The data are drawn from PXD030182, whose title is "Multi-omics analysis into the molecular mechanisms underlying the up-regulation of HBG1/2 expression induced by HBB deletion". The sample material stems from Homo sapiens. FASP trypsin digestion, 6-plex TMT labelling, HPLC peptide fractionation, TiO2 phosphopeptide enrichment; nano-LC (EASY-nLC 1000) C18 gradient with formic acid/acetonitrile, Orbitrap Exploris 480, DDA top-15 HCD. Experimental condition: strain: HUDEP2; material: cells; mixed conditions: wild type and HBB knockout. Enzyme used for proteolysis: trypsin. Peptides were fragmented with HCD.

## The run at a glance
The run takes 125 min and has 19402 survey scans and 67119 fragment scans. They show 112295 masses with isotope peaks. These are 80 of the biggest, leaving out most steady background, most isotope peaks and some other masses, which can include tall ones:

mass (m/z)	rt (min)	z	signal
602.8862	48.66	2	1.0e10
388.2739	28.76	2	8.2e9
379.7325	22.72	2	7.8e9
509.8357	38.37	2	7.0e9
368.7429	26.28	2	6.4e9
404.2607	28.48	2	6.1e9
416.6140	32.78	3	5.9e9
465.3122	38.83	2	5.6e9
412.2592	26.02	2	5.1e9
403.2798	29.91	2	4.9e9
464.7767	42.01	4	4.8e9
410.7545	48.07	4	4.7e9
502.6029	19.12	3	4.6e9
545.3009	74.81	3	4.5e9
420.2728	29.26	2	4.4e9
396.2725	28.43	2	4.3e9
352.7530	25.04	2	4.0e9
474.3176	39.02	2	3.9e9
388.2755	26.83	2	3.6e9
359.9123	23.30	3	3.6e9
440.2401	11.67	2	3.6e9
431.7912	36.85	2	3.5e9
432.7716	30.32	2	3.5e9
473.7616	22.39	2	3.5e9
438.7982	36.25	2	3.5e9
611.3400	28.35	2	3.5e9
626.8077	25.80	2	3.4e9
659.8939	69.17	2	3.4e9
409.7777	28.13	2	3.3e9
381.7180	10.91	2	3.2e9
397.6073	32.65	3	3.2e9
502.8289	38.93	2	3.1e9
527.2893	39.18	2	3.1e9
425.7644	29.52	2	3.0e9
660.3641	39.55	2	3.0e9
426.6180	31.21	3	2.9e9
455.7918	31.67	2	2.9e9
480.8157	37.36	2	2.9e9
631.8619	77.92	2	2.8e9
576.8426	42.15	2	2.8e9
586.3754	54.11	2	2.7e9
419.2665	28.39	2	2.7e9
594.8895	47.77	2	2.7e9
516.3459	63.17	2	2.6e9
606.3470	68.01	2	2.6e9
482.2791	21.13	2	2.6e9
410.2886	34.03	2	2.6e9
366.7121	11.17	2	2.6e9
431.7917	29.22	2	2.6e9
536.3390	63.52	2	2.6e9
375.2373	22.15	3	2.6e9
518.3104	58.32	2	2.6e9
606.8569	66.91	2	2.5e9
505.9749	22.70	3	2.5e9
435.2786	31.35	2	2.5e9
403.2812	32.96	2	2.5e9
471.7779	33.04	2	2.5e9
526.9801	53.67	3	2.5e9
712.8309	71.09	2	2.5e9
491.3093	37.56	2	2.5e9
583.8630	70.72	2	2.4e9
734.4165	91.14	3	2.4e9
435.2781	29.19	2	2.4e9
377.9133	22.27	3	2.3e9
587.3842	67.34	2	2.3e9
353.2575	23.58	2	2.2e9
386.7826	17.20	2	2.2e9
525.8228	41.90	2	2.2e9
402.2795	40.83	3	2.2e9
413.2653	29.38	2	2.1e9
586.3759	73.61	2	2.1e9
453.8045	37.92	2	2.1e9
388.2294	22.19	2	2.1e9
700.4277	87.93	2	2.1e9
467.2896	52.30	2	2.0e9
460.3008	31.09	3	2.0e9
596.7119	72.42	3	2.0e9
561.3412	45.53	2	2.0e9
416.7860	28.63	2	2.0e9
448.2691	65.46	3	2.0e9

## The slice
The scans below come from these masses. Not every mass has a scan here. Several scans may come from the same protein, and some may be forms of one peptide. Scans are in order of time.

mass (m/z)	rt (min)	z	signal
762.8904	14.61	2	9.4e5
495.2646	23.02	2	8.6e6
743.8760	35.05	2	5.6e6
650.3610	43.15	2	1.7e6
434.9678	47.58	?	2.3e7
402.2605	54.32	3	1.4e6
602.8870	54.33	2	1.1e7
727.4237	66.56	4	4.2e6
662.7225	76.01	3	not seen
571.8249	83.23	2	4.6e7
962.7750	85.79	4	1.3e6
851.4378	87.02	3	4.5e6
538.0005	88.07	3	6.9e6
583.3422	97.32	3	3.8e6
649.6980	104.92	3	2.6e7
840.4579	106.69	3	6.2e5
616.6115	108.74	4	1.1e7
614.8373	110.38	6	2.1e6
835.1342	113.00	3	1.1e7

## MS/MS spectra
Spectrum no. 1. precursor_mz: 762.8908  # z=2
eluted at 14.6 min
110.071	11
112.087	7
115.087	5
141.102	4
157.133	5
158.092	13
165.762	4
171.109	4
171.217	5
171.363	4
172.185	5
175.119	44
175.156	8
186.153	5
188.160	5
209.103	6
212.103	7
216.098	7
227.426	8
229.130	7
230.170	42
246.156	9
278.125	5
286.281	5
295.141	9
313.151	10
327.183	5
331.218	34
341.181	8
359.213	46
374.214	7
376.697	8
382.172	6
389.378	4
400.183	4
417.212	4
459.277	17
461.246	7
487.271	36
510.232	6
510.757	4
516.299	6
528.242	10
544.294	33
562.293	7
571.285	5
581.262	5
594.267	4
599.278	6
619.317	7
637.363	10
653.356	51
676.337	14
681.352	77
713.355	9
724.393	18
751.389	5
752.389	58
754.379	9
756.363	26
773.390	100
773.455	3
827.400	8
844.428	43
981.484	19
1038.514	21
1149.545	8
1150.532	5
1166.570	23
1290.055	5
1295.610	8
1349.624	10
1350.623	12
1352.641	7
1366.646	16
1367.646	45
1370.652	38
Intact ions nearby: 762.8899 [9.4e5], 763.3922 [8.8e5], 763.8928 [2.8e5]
Peaks accounted for:
  110.071 immonium H
  112.087 immonium R-17
  158.092 y1-17
  175.119 y1
  209.103 internal-HA
  212.103 internal-PGG
  216.098 internal-SQ
  229.130 y2-17
  230.170 whole tag
  246.156 y2
  313.151 internal-PGGT
  331.218 a1
  359.213 b1
  374.214 y3
  400.183 internal-PGGTS
  459.277 a2
  461.246 y4
  487.271 b2
  510.757 y11-18^2
  516.299 a3
  528.242 internal-PGGTSQ
  544.294 b3
  562.293 y5
  619.317 y6
  653.356 a4
  676.337 y7
  681.352 b4
  724.393 a5
  752.389 b5
  754.379 precursor-17^2
  756.363 y8-17
  773.390 y8
  827.400 y9-17
  844.428 y9
  981.484 y10
  1038.514 y11
  1149.545 y12-17
  1166.570 y12
Putative peptide: [+229.1629]-EQGHAPGGTSQAR
Conf.: almost certain
Other candidates: n/a

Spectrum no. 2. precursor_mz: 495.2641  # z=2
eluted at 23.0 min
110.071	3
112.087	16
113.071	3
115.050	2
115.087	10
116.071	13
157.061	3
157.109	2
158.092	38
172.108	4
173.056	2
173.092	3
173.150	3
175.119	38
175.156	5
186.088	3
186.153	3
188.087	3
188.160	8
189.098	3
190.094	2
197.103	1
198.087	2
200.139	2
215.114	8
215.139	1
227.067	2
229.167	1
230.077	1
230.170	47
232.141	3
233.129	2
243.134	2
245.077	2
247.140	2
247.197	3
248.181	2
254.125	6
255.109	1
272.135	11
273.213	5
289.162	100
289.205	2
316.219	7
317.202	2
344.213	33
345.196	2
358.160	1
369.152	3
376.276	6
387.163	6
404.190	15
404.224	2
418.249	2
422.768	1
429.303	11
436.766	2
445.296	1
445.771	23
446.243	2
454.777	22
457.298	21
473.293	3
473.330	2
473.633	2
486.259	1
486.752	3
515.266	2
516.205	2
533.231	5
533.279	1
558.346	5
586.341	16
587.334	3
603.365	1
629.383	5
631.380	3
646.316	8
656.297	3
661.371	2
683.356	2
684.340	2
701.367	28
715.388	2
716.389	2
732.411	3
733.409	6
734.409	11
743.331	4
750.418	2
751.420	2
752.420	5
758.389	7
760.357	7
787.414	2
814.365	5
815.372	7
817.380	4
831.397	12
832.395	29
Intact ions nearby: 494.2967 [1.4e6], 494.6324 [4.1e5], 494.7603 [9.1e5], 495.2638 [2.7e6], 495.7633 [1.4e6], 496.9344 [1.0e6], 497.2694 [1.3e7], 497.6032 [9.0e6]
Peaks accounted for:
  112.087 immonium R-17
  115.050 internal-GG
  157.109 y1-18
  158.092 y1-17
  173.056 internal-DG
  175.119 y1
  215.114 y2-17
  215.139 internal-IE-28
  227.067 internal-ED-18
  230.077 internal-DGG
  230.170 whole tag
  232.141 y2
  243.134 internal-IE
  245.077 internal-ED
  272.135 y3-17
  289.162 y3
  316.219 a1
  344.213 b1
  358.160 internal-IED
  387.163 y4-17
  404.190 y4
  429.303 a2
  457.298 b2
  486.259 precursor-18^2
  486.752 precursor-17^2
  516.205 y5-17
  533.231 y5
  558.346 a3
  586.341 b3
  646.316 y6
  683.356 b4-18
  684.340 b4-17
  701.367 b4
  758.389 b5
Putative peptide: [+229.1629]-NIEDGGR
Conf.: almost certain
Other candidates: n/a

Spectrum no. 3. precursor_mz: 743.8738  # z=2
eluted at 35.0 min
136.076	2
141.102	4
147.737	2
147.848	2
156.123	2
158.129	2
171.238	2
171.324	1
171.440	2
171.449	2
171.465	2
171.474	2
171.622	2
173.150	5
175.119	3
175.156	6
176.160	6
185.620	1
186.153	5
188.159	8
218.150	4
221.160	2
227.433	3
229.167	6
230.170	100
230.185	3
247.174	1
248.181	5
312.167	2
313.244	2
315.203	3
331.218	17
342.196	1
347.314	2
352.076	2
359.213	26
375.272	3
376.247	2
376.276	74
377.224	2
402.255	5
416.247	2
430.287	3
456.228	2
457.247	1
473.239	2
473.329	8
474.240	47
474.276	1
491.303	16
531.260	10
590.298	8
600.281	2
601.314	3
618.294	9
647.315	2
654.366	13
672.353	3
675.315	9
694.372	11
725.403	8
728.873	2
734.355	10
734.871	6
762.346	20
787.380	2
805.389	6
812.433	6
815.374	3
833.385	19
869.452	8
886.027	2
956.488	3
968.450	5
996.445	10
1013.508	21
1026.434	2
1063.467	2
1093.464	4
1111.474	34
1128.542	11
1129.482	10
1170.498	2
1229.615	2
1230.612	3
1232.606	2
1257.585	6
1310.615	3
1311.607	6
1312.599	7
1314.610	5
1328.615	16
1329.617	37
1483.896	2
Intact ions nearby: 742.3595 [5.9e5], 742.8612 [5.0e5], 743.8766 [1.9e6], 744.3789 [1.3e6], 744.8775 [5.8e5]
Peaks accounted for:
  136.076 immonium Y
  230.170 whole tag
  331.218 a1
  359.213 b1
  376.276 y1
  456.228 b2-18
  474.240 b2
  474.276 y2-17
  491.303 y2
  531.260 b3
  590.298 a4
  600.281 b4-18
  618.294 b4
  654.366 y3
  675.315 b5
  725.403 y4
  734.355 a6
  734.871 precursor-18^2
  762.346 b6
  805.389 a7
  812.433 y5
  815.374 b7-18
  833.385 b7
  869.452 y6
  956.488 y7
  968.450 a8
  996.445 b8
  1013.508 y8
  1093.464 b9-18
  1111.474 b9
  1128.542 y9
Putative peptide: [+229.1629]-EDGSGSAYDK[+229.1629]
Conf.: almost certain
Other candidates: n/a

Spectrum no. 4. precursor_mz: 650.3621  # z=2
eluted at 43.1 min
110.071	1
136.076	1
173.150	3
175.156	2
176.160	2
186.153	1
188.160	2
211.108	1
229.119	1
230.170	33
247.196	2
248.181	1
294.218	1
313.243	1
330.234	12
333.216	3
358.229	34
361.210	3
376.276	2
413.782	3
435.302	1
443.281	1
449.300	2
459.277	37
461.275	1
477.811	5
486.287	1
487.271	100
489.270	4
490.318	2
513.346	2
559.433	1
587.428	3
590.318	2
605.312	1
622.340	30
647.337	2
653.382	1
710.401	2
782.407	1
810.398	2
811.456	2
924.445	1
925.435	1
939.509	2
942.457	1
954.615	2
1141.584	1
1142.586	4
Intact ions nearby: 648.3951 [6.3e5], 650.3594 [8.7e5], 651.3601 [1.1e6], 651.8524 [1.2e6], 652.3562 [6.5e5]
Peaks accounted for:
  136.076 immonium Y
  230.170 whole tag
  333.216 a1
  361.210 b1
  376.276 y1
  461.275 a2
  489.270 b2
  490.318 y2
  590.318 b3
  647.337 b4
  653.382 y3
  710.401 y4
  782.407 a5
  810.398 b5
  811.456 y5
  924.445 b6
  939.509 y6
Putative peptide: [+229.1629]-MQTGYNK[+229.1629]
Conf.: highly likely
Other candidates: n/a

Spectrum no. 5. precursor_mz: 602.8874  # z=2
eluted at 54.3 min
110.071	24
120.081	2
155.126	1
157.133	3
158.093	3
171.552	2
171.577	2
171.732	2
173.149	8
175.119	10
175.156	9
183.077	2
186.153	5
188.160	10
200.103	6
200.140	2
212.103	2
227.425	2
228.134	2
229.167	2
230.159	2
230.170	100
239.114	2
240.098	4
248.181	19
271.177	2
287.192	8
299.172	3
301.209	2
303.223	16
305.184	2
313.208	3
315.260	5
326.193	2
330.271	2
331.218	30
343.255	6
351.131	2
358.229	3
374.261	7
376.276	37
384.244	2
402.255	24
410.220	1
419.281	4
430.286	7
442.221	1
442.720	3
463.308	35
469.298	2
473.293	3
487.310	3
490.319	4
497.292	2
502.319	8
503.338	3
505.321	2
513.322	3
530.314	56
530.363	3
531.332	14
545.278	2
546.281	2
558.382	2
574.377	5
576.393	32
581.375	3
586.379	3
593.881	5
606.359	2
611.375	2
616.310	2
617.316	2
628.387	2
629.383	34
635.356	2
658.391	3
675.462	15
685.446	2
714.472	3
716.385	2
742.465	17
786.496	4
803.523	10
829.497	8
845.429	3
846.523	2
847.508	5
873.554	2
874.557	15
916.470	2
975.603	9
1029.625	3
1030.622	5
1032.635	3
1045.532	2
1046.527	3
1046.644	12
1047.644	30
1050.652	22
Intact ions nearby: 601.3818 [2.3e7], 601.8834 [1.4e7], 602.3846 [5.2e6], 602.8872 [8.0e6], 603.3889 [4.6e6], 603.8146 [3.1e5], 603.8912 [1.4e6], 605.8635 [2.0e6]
Peaks accounted for:
  200.103 internal-AQ
  200.140 internal-QV-28
  228.134 internal-QV
  230.170 whole tag
  299.172 internal-AQV
  303.223 a1
  331.218 b1
  374.261 a2
  376.276 y1
  384.244 b2-18
  402.255 b2
  463.308 y2
  502.319 a3
  530.314 b3
  558.382 y3-18
  576.393 y3
  593.881 precursor-18^2
  611.375 b4-18
  629.383 b4
  675.462 y4
  714.472 a5
  742.465 b5
  786.496 y5-17
  803.523 y5
  829.497 b6
  874.557 y6
Putative peptide: [+229.1629]-TAQVLSK[+229.1629]
Conf.: almost certain
Other candidates: n/a

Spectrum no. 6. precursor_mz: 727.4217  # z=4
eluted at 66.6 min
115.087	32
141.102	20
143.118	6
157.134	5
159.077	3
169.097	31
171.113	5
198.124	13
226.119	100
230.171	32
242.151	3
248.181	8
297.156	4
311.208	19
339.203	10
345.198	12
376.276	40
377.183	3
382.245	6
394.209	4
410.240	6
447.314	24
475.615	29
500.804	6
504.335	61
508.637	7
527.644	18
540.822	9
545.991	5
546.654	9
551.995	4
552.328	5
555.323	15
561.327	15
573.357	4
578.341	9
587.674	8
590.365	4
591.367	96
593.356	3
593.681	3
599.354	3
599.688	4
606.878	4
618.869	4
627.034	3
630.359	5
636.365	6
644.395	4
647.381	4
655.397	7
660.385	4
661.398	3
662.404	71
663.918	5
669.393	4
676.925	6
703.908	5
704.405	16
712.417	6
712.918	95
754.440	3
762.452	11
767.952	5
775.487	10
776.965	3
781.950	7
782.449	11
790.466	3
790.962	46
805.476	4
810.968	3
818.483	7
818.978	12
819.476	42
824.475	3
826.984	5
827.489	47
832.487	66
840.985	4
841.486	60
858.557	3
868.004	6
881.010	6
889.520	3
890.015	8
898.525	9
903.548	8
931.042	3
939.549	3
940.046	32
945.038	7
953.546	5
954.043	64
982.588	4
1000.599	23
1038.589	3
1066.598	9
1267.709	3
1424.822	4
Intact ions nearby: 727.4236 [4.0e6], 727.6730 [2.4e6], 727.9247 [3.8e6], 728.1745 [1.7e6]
Peaks accounted for:
  141.102 internal-PA-28
  143.118 internal-GL-28
  159.077 internal-GT
  169.097 internal-PA
  171.113 internal-GL
  198.124 internal-PQ-28
  226.119 internal-PQ
  230.171 whole tag
  242.151 internal-AGL
  297.156 internal-QPA
  339.203 internal-PAGL
  345.198 b1
  376.276 y1
  394.209 internal-PQPA
  410.240 internal-PAGLA
  447.314 y2
  475.615 b9^3
  500.804 y9^2
  504.335 y3
  508.637 b10^3
  527.644 b11^3
  561.327 b12^3
  573.357 y4-18
  591.367 y4
  593.681 b13^3
  606.878 b7^2
  636.365 b14^3
  644.395 y5-18
  662.404 y5
  703.908 b9-18^2
  704.405 b9-17^2
  712.918 b9^2
  762.452 b10^2
  775.487 y6
  781.950 b11-18^2
  782.449 b11-17^2
  790.962 b11^2
  832.487 b12-18^2
  841.486 b12^2
  858.557 b3
  881.010 b13-18^2
  890.015 b13^2
  903.548 y8
  945.038 b14-18^2
  954.043 b14^2
  982.588 y9-18
  1000.599 y9
  1066.598 b17^2
  1424.822 b9
Putative peptide: [+229.1629]-DK[+229.1629]RPLSGPDVGTPQPAGLASGAK[+229.1629]
Conf.: almost certain
Other candidates: n/a

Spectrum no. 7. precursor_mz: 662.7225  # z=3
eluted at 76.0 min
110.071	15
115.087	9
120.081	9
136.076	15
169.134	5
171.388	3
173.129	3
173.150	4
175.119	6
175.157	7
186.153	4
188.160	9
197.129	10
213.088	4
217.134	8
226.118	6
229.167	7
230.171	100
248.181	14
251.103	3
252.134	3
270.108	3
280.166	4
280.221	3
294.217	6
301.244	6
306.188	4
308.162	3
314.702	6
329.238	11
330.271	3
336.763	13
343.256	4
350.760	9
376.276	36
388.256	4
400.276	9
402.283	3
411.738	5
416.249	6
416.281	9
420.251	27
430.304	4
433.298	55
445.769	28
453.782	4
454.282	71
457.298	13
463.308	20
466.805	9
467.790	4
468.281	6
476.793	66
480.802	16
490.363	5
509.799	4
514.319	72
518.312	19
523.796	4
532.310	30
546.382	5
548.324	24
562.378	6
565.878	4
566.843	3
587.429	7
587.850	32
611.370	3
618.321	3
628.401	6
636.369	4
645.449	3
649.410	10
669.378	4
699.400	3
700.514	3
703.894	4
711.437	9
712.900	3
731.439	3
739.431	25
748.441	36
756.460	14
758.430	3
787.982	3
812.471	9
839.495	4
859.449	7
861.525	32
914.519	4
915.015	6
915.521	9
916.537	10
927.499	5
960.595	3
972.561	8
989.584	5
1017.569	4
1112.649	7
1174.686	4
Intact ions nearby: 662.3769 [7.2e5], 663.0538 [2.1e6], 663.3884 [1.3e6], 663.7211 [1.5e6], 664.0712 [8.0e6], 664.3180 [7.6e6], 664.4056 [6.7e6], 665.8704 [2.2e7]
Peaks accounted for:
  136.076 immonium Y
  230.171 whole tag
  294.217 b1^2
  350.760 b2^2
  376.276 y1
  416.281 b3^2
  463.308 y2
  480.802 b4^2
  562.378 y3
  587.429 b1
  587.850 b6^2
  649.410 y4
  669.378 b7^2
  700.514 b2
  703.894 b8-18^2
  712.900 b8^2
  812.471 y5
  927.499 y6
  960.595 b4
  1174.686 b6
Putative peptide: [+229.1629]-K[+229.1629]IMEVDYSVSK[+229.1629]
Conf.: almost certain
Other candidates: n/a

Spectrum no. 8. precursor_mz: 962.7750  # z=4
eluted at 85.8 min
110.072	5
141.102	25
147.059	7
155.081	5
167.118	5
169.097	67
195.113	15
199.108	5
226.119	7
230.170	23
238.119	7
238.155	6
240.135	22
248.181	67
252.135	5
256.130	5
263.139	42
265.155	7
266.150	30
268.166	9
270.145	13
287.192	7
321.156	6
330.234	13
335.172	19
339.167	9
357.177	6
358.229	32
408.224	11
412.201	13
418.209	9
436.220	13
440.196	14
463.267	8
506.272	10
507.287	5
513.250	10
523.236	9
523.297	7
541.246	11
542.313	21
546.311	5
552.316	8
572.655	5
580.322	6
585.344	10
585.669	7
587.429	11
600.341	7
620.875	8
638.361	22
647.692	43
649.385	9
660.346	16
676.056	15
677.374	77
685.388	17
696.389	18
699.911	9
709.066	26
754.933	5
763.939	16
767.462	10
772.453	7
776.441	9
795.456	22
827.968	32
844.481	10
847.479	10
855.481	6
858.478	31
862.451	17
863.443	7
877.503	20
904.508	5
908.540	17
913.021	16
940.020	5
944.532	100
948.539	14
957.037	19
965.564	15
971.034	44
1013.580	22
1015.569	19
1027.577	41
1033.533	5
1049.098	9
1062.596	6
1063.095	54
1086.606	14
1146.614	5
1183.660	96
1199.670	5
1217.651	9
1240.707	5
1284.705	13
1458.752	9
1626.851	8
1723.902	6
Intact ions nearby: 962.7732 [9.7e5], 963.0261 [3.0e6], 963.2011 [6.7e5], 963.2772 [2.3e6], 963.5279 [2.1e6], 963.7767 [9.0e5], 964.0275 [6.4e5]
Peaks accounted for:
  110.072 immonium H
  226.119 internal-GAP
  230.170 whole tag
  238.119 internal-APS-18
  240.135 internal-PAA
  252.135 internal-PGP
  256.130 internal-APS
  266.150 internal-APP
  268.166 internal-LGP
  270.145 internal-TPA
  339.167 internal-PSPG
  408.224 internal-PAAPA
  440.196 internal-PPAC[+71.0371]
  506.272 y5-17
  523.297 y5
  541.246 internal-PPAC[+71.0371]T
  580.322 y6
  660.346 y7-17
  677.374 y7
  776.441 y8
  847.479 y9
  862.451 y18^2
  944.532 y10
  1015.569 y11
  1086.606 y12
  1183.660 y13
  1284.705 y14
  1458.752 y15
  1626.851 y17
  1723.902 y18
Putative peptide: [+229.1629]-ARGAPSPGVLGPHASEPQLAPPAC[+71.0371]TPAAPAVPGPPGPR selected as M+2
Conf.: highly likely
Other candidates: n/a

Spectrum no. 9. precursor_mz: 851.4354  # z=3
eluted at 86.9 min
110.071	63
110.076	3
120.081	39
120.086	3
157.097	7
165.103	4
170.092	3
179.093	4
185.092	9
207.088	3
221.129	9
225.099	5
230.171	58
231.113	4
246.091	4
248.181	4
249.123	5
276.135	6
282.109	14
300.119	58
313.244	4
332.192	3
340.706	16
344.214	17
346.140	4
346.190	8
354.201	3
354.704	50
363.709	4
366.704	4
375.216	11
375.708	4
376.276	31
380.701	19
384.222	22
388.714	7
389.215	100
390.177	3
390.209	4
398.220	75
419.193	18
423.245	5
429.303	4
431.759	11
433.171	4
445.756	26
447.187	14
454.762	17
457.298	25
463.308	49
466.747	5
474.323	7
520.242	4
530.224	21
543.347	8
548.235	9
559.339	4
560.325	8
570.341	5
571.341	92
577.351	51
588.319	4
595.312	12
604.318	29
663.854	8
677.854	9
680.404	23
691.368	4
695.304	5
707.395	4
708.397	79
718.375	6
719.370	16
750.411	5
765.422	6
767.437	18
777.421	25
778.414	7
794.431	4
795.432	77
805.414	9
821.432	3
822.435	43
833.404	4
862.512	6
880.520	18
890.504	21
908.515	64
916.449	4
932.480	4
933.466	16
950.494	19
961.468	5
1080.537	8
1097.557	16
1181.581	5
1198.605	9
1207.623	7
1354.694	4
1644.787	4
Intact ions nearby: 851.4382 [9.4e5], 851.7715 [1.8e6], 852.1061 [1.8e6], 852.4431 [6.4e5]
Peaks accounted for:
  110.071 immonium H
  120.081 immonium F
  157.097 internal-PS-28
  185.092 internal-PS
  207.088 internal-HS-18
  221.129 internal-FT-28
  225.099 internal-HS
  230.171 whole tag
  231.113 internal-FT-18
  246.091 internal-NM
  249.123 internal-FT
  276.135 internal-FQ
  282.109 internal-PSD-18
  300.119 internal-PSD
  344.214 b1
  346.190 b4-17^2
  354.704 b4^2
  376.276 y1
  389.215 b5-18^2
  390.177 internal-FQN
  398.220 b5^2
  429.303 a2
  445.756 b6-18^2
  447.187 internal-PSDF
  454.762 b6^2
  457.298 b2
  463.308 y2
  466.747 y6-18^2
  543.347 a3
  548.235 internal-PSDFT
  559.339 y3-18
  560.325 y3-17
  571.341 b3
  577.351 y3
  595.312 b9-18^2
  604.318 b9^2
  677.854 b10^2
  680.404 a4
  691.368 b4-17
  695.304 internal-PSDFTF
  708.397 b4
  719.370 b11-18^2
  767.437 a5
  777.421 b5-18
  795.432 b5
  805.414 y5-17
  822.435 y5
  880.520 a6
  890.504 b6-18
  908.515 b6
  932.480 y6-18
  933.466 y6-17
  950.494 y6
  1080.537 y7-17
  1097.557 y7
  1181.581 y8-17
  1198.605 y8
  1207.623 b9
  1354.694 b10
  1644.787 y12
Putative peptide: [+229.1629]-NLNHSLPSDFTFQNMNSK[+229.1629]
Conf.: almost certain
Other candidates: n/a

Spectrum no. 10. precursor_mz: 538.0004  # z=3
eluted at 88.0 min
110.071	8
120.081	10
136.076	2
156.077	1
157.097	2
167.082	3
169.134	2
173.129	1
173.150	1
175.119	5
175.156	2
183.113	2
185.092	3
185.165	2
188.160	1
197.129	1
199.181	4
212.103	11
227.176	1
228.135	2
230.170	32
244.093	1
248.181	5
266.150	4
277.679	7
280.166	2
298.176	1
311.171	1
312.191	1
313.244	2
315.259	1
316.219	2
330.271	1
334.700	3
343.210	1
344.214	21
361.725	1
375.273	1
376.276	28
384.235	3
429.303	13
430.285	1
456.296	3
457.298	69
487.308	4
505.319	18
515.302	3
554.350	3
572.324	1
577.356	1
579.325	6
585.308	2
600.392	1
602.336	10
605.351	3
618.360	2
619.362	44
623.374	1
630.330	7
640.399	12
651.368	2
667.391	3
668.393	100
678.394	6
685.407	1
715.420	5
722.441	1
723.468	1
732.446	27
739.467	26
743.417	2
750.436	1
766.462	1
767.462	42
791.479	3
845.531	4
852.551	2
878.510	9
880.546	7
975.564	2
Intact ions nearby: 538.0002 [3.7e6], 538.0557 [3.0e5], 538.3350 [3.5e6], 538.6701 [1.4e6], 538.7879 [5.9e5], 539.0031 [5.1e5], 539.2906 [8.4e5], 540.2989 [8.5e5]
Peaks accounted for:
  199.181 internal-II-28
  212.103 internal-PN
  227.176 internal-II
  228.135 internal-IN
  230.170 whole tag
  244.093 internal-NE
  311.171 internal-PNV
  316.219 a1
  344.214 b1
  376.276 y1
  429.303 a2
  457.298 b2
  487.308 y2-18
  505.319 y2
  554.350 b3
  602.336 y3-17
  619.362 y3
  640.399 a4
  651.368 b4-17
  668.393 b4
  715.420 y4-17
  732.446 y4
  739.467 a5
  750.436 b5-17
  767.462 b5
  845.531 y5
  852.551 a6
  880.546 b6
Putative peptide: [+229.1629]-NLPNVIINEK[+229.1629]
Conf.: almost certain
Other candidates: n/a

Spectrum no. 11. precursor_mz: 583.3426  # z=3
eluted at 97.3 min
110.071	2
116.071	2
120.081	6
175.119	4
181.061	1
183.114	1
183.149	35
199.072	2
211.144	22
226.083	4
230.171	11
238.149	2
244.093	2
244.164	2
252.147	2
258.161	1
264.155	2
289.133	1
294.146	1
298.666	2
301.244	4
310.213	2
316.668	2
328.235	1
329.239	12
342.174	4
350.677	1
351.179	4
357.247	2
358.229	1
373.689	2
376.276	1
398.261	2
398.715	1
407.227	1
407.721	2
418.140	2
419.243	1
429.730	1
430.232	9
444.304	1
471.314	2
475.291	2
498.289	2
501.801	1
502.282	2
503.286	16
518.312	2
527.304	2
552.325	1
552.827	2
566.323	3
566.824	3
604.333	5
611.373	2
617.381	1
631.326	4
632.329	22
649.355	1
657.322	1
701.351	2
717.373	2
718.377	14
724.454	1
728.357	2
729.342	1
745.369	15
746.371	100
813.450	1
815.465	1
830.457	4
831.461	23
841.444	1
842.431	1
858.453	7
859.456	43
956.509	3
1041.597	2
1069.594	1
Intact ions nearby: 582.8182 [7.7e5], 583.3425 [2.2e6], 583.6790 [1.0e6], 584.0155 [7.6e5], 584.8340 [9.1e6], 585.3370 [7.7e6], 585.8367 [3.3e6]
Peaks accounted for:
  120.081 immonium F
  175.119 y1
  230.171 whole tag
  258.161 b2^2
  289.133 y2-17
  419.243 y3
  498.289 b2-17
  501.801 b6^2
  518.312 y4
  566.323 b7^2
  566.824 b7^2 isotope
  611.373 b3-17
  617.381 y5
  724.454 b4-17
Putative peptide: [+229.1629]-RELLFNEVVIMR
Conf.: highly likely
Other candidates: n/a

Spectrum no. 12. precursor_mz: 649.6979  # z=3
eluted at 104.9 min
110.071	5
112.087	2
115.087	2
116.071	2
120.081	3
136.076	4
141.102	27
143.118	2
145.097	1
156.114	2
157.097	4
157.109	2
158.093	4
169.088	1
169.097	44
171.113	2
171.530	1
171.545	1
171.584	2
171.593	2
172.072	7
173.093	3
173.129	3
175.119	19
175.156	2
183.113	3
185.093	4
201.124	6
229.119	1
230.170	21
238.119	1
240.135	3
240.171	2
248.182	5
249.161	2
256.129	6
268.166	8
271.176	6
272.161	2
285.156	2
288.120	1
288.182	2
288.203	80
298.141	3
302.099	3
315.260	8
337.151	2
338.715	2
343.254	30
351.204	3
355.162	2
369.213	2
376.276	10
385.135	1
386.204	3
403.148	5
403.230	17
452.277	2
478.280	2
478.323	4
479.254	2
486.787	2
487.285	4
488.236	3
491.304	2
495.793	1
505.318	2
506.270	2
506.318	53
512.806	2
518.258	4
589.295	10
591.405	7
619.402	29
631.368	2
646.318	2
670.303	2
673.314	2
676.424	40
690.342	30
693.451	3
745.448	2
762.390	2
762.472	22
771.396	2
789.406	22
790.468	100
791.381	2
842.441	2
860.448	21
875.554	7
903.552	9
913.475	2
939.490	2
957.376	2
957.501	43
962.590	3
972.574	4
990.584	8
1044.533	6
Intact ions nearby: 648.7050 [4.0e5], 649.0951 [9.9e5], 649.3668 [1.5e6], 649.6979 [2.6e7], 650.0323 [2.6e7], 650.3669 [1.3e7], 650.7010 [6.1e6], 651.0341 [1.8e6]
Peaks accounted for:
  112.087 immonium R-17
  136.076 immonium Y
  141.102 internal-PA-28
  143.118 internal-IG-28
  145.097 internal-TA-28
  157.097 internal-SP-28
  157.109 y1-18
  158.093 y1-17
  169.097 internal-PA
  171.113 internal-IG
  172.072 internal-GN
  173.093 internal-TA
  173.129 internal-LS-28
  175.119 y1
  183.113 internal-LS-18
  185.093 internal-SP
  201.124 internal-LS
  229.119 internal-DL
  230.170 whole tag
  238.119 internal-SPA-18
  256.129 internal-SPA
  268.166 internal-PAV
  271.176 y2-17
  272.161 internal-AVT
  285.156 internal-IGN
  288.120 internal-TAD
  288.203 y2
  302.099 internal-ADD
  315.260 a1
  343.254 b1
  369.213 internal-LSPA
  386.204 y3-17
  403.148 internal-TADD
  403.230 y3
  478.323 a2
  479.254 y9^2
  506.318 b2
  518.258 y4
  589.295 y5
  591.405 a3
  619.402 b3
  673.314 y6-17
  676.424 b4
  690.342 y6
  762.472 a5
  771.396 y7-18
  789.406 y7
  790.468 b5
  842.441 y8-18
  860.448 y8
  875.554 a6
  903.552 b6
  939.490 y9-18
  957.501 y9
  962.590 a7
  972.574 b7-18
  990.584 b7
  1044.533 y10
Putative peptide: [+229.1629]-LYIGNLSPAVTADDLR
Conf.: almost certain
Other candidates: n/a

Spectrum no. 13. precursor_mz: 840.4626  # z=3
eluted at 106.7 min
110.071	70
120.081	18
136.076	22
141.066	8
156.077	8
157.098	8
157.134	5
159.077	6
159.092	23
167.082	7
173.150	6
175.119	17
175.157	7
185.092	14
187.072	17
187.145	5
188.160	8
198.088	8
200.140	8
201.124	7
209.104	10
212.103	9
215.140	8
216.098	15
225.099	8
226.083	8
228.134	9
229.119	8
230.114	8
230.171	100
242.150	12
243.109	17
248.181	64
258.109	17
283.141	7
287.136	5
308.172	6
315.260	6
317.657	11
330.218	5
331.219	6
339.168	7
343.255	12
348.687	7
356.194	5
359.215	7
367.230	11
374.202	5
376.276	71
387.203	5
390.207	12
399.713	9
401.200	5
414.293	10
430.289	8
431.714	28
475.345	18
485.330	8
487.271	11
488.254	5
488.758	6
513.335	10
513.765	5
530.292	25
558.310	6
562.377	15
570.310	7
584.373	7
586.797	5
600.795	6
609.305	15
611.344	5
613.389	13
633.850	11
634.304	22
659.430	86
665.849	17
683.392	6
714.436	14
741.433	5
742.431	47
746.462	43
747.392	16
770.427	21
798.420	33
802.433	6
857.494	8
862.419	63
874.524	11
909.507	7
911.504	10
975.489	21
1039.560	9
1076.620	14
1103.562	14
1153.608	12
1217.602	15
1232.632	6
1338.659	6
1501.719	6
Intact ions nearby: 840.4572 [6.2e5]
Peaks accounted for:
  230.171 whole tag
  330.218 y4^2
  331.219 a1
  356.194 internal-LQN
  359.215 b1
  376.276 y1
  475.345 y2
  487.271 b2
  562.377 y3
  570.310 b3-64
  634.304 b3
  659.430 y4
  683.392 b4-64
  746.462 y5
  747.392 b4
  798.420 b5-64
  857.494 y6-17
  862.419 b5
  874.524 y6
  911.504 b6-64
  1039.560 b7-64
  1076.620 y8
  1103.562 b7
  1153.608 b8-64
  1217.602 b8
Putative peptide: [+229.1629]-EQM[+15.9949]IDLQNLLTTQSPSVK[+229.1629]
Conf.: almost certain
Other candidates: n/a

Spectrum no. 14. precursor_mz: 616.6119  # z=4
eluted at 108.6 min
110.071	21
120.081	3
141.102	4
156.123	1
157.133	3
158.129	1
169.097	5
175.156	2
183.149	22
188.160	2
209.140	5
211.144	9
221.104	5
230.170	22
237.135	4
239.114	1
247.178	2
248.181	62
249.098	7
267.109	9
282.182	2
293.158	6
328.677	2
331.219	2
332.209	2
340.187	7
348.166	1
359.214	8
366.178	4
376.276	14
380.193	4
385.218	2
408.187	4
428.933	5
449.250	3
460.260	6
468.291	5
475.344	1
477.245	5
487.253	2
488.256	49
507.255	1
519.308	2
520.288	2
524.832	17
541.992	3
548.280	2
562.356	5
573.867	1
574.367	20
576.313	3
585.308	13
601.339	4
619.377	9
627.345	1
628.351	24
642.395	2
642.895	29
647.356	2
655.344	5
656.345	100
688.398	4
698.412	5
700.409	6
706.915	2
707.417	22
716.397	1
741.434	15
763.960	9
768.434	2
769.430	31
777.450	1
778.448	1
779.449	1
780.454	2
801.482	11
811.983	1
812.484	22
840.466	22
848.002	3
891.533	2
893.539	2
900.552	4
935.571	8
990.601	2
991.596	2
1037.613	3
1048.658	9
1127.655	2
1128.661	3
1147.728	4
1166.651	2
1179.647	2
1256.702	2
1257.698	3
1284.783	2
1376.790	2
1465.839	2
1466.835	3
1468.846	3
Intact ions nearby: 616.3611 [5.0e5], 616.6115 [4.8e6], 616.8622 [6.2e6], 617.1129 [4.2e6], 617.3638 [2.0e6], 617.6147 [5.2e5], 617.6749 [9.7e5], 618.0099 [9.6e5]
Peaks accounted for:
  110.071 immonium H
  230.170 whole tag
  282.182 internal-PAI
  331.219 a1
  340.187 internal-PIE
  348.166 internal-EHV-18
  359.214 b1
  366.178 internal-EHV
  380.193 internal-IEH
  460.260 a2
  477.245 internal-PIEH
  488.256 b2
  576.313 internal-PIEHV
  585.308 b3
  628.351 a4
  656.345 b4
  688.398 internal-SGWK[+229.1629]
  741.434 a5
  769.430 b5
  840.466 b6
  1179.647 b9
Putative peptide: [+229.1629]-EEPAIAPIEHVLSGWK[+229.1629]AR selected as M+2
Conf.: about even
Other candidates: n/a

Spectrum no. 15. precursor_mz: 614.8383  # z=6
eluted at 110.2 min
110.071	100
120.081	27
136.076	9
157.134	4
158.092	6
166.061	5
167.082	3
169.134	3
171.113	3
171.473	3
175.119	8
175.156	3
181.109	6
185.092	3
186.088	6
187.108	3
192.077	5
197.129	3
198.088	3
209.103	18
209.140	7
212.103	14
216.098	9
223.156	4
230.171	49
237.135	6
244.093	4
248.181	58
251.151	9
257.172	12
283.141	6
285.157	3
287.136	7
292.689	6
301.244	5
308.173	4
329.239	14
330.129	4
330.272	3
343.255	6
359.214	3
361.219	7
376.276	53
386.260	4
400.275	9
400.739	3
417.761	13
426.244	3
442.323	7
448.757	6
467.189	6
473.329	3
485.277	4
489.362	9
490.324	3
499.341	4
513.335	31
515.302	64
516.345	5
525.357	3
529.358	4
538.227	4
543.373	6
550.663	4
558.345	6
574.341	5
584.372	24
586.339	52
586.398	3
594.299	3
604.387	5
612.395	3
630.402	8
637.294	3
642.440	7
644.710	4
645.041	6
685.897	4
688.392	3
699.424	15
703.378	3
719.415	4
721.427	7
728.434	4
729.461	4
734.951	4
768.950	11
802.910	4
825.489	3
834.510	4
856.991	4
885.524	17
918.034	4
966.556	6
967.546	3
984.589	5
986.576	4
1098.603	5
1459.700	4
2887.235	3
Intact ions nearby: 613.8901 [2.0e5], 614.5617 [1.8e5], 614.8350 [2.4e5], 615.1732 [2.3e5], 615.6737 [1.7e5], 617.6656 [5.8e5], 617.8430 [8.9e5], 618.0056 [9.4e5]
Peaks accounted for: no assignments
Putative peptide: no confident match

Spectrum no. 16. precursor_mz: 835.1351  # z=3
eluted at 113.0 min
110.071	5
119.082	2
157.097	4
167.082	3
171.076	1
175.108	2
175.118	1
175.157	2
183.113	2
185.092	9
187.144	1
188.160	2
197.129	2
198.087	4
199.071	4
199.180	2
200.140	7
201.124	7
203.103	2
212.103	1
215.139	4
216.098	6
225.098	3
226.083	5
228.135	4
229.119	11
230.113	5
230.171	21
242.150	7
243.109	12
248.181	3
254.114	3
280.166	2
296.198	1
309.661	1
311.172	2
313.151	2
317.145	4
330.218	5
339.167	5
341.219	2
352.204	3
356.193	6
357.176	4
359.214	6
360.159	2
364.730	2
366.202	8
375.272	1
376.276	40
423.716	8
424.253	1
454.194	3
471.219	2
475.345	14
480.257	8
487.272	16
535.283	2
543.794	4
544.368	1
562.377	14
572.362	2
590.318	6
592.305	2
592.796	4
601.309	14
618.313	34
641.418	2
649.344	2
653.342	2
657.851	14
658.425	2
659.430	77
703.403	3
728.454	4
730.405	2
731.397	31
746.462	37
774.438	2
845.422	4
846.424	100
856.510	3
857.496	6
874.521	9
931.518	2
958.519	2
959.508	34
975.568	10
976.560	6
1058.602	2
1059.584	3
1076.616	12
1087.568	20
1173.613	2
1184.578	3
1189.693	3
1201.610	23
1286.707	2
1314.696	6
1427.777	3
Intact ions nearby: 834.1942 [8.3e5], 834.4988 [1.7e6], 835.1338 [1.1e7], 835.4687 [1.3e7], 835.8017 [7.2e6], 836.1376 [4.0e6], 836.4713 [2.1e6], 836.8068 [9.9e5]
Against scan 13, the neutral mass is about 15.98 Da lighter. Recurring here: scan 13's y1, y2, y3, y4, y4^2, y5, y6 and y8. Shifted by that mass: scan 13's b3 to 618.313, b4 to 731.397, b5 to 846.424, b7 to 1087.568, b8 to 1201.610.
Peaks accounted for:
  157.097 internal-SP-28
  167.082 internal-SP-18
  175.108 internal-TT-28
  185.092 internal-SP
  187.144 internal-LT-28
  197.129 internal-LT-18
  198.087 internal-QS-18
  200.140 internal-NL-28
  201.124 internal-ID-28
  203.103 internal-TT
  212.103 internal-TQ-18
  215.139 internal-LT
  216.098 internal-QS
  228.135 internal-NL
  229.119 internal-ID
  230.113 internal-TQ
  230.171 whole tag
  242.150 internal-LQ
  243.109 internal-QN
  313.151 internal-QSP
  317.145 internal-TQS
  330.218 y4^2
  341.219 internal-NLL
  356.193 internal-LQN
  357.176 internal-DLQ
  359.214 b1
  360.159 internal-MID
  364.730 y5-18^2
  376.276 y1
  471.219 internal-DLQN
  475.345 y2
  487.272 b2
  544.368 y3-18
  562.377 y3
  590.318 a3
  618.313 b3
  641.418 y4-18
  659.430 y4
  703.403 a4
  728.454 y5-18
  731.397 b4
  746.462 y5
  846.424 b5
  856.510 y6-18
  857.496 y6-17
  874.521 y6
  931.518 a6
  959.508 b6
  975.568 y7
  1058.602 y8-18
  1059.584 y8-17
  1076.616 y8
  1087.568 b7
  1173.613 a8
  1184.578 b8-17
  1189.693 y9
  1201.610 b8
  1286.707 a9
  1314.696 b9
  1427.777 b10
Putative peptide: [+229.1629]-EQMIDLQNLLTTQSPSVK[+229.1629]
Conf.: almost certain
Other candidates: n/a

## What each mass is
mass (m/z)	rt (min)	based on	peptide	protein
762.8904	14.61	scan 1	[+229.1629]-EQGHAPGGTSQAR	IGF2BP2
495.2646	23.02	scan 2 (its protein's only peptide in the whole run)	[+229.1629]-NIEDGGR	TOPORS (rests on one peptide)
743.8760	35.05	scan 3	[+229.1629]-EDGSGSAYDK[+229.1629]	RRAGC
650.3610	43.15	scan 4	[+229.1629]-MQTGYNK[+229.1629]	STK38 (or a close relative)
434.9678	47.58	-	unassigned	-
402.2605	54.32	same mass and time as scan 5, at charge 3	[+229.1629]-TAQVLSK[+229.1629]	UTP14A
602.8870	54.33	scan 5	[+229.1629]-TAQVLSK[+229.1629]	UTP14A
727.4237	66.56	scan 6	[+229.1629]-DK[+229.1629]RPLSGPDVGTPQPAGLASGAK[+229.1629]	PAK4
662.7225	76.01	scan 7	[+229.1629]-K[+229.1629]IMEVDYSVSK[+229.1629]	IGF2BP2
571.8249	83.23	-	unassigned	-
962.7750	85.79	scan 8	[+229.1629]-ARGAPSPGVLGPHASEPQLAPPAC[+71.0371]TPAAPAVPGPPGPR selected as M+2	PAK4
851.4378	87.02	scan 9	[+229.1629]-NLNHSLPSDFTFQNMNSK[+229.1629]	STK38
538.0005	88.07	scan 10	[+229.1629]-NLPNVIINEK[+229.1629]	UTP14A
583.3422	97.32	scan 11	[+229.1629]-RELLFNEVVIMR	PAK4 (or a close relative)
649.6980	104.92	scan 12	[+229.1629]-LYIGNLSPAVTADDLR	IGF2BP2
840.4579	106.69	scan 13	[+229.1629]-EQM[+15.9949]IDLQNLLTTQSPSVK[+229.1629]	UTP14A
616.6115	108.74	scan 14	[+229.1629]-EEPAIAPIEHVLSGWK[+229.1629]AR selected as M+2 (only a guess)	UTP14A, if the peptide is right
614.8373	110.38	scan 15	unassigned	-
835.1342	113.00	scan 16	[+229.1629]-EQMIDLQNLLTTQSPSVK[+229.1629]	UTP14A

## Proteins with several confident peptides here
- Scans 1, 7 and 12: 3 peptides of Insulin-like growth factor 2 mRNA-binding protein 2 (IGF2BP2, Q9Y6M1). These scans cover residues 5-20, 67-77 and 178-190 of its 599 residues.
- Scans 4 and 9: 2 peptides of Serine/threonine-protein kinase 38 (STK38, Q15208). These scans cover residues 248-265 and 295-301 of its 465 residues. 1 of the peptides could also come from a close relative.
- Scans 5, 10, 13 and 16: 3 peptides of U3 small nucleolar RNA-associated protein 14 homolog A (UTP14A, Q9BVJ6). These scans cover residues 137-143, 556-573 and 663-672 of its 771 residues. Scan 14 may belong here too.
- Scans 6, 8 and 11: 3 peptides of Serine/threonine-protein kinase PAK 4 (PAK4, O96013). These scans cover residues 176-198, 253-290 and 360-371 of its 591 residues. 1 of the peptides could also come from a close relative.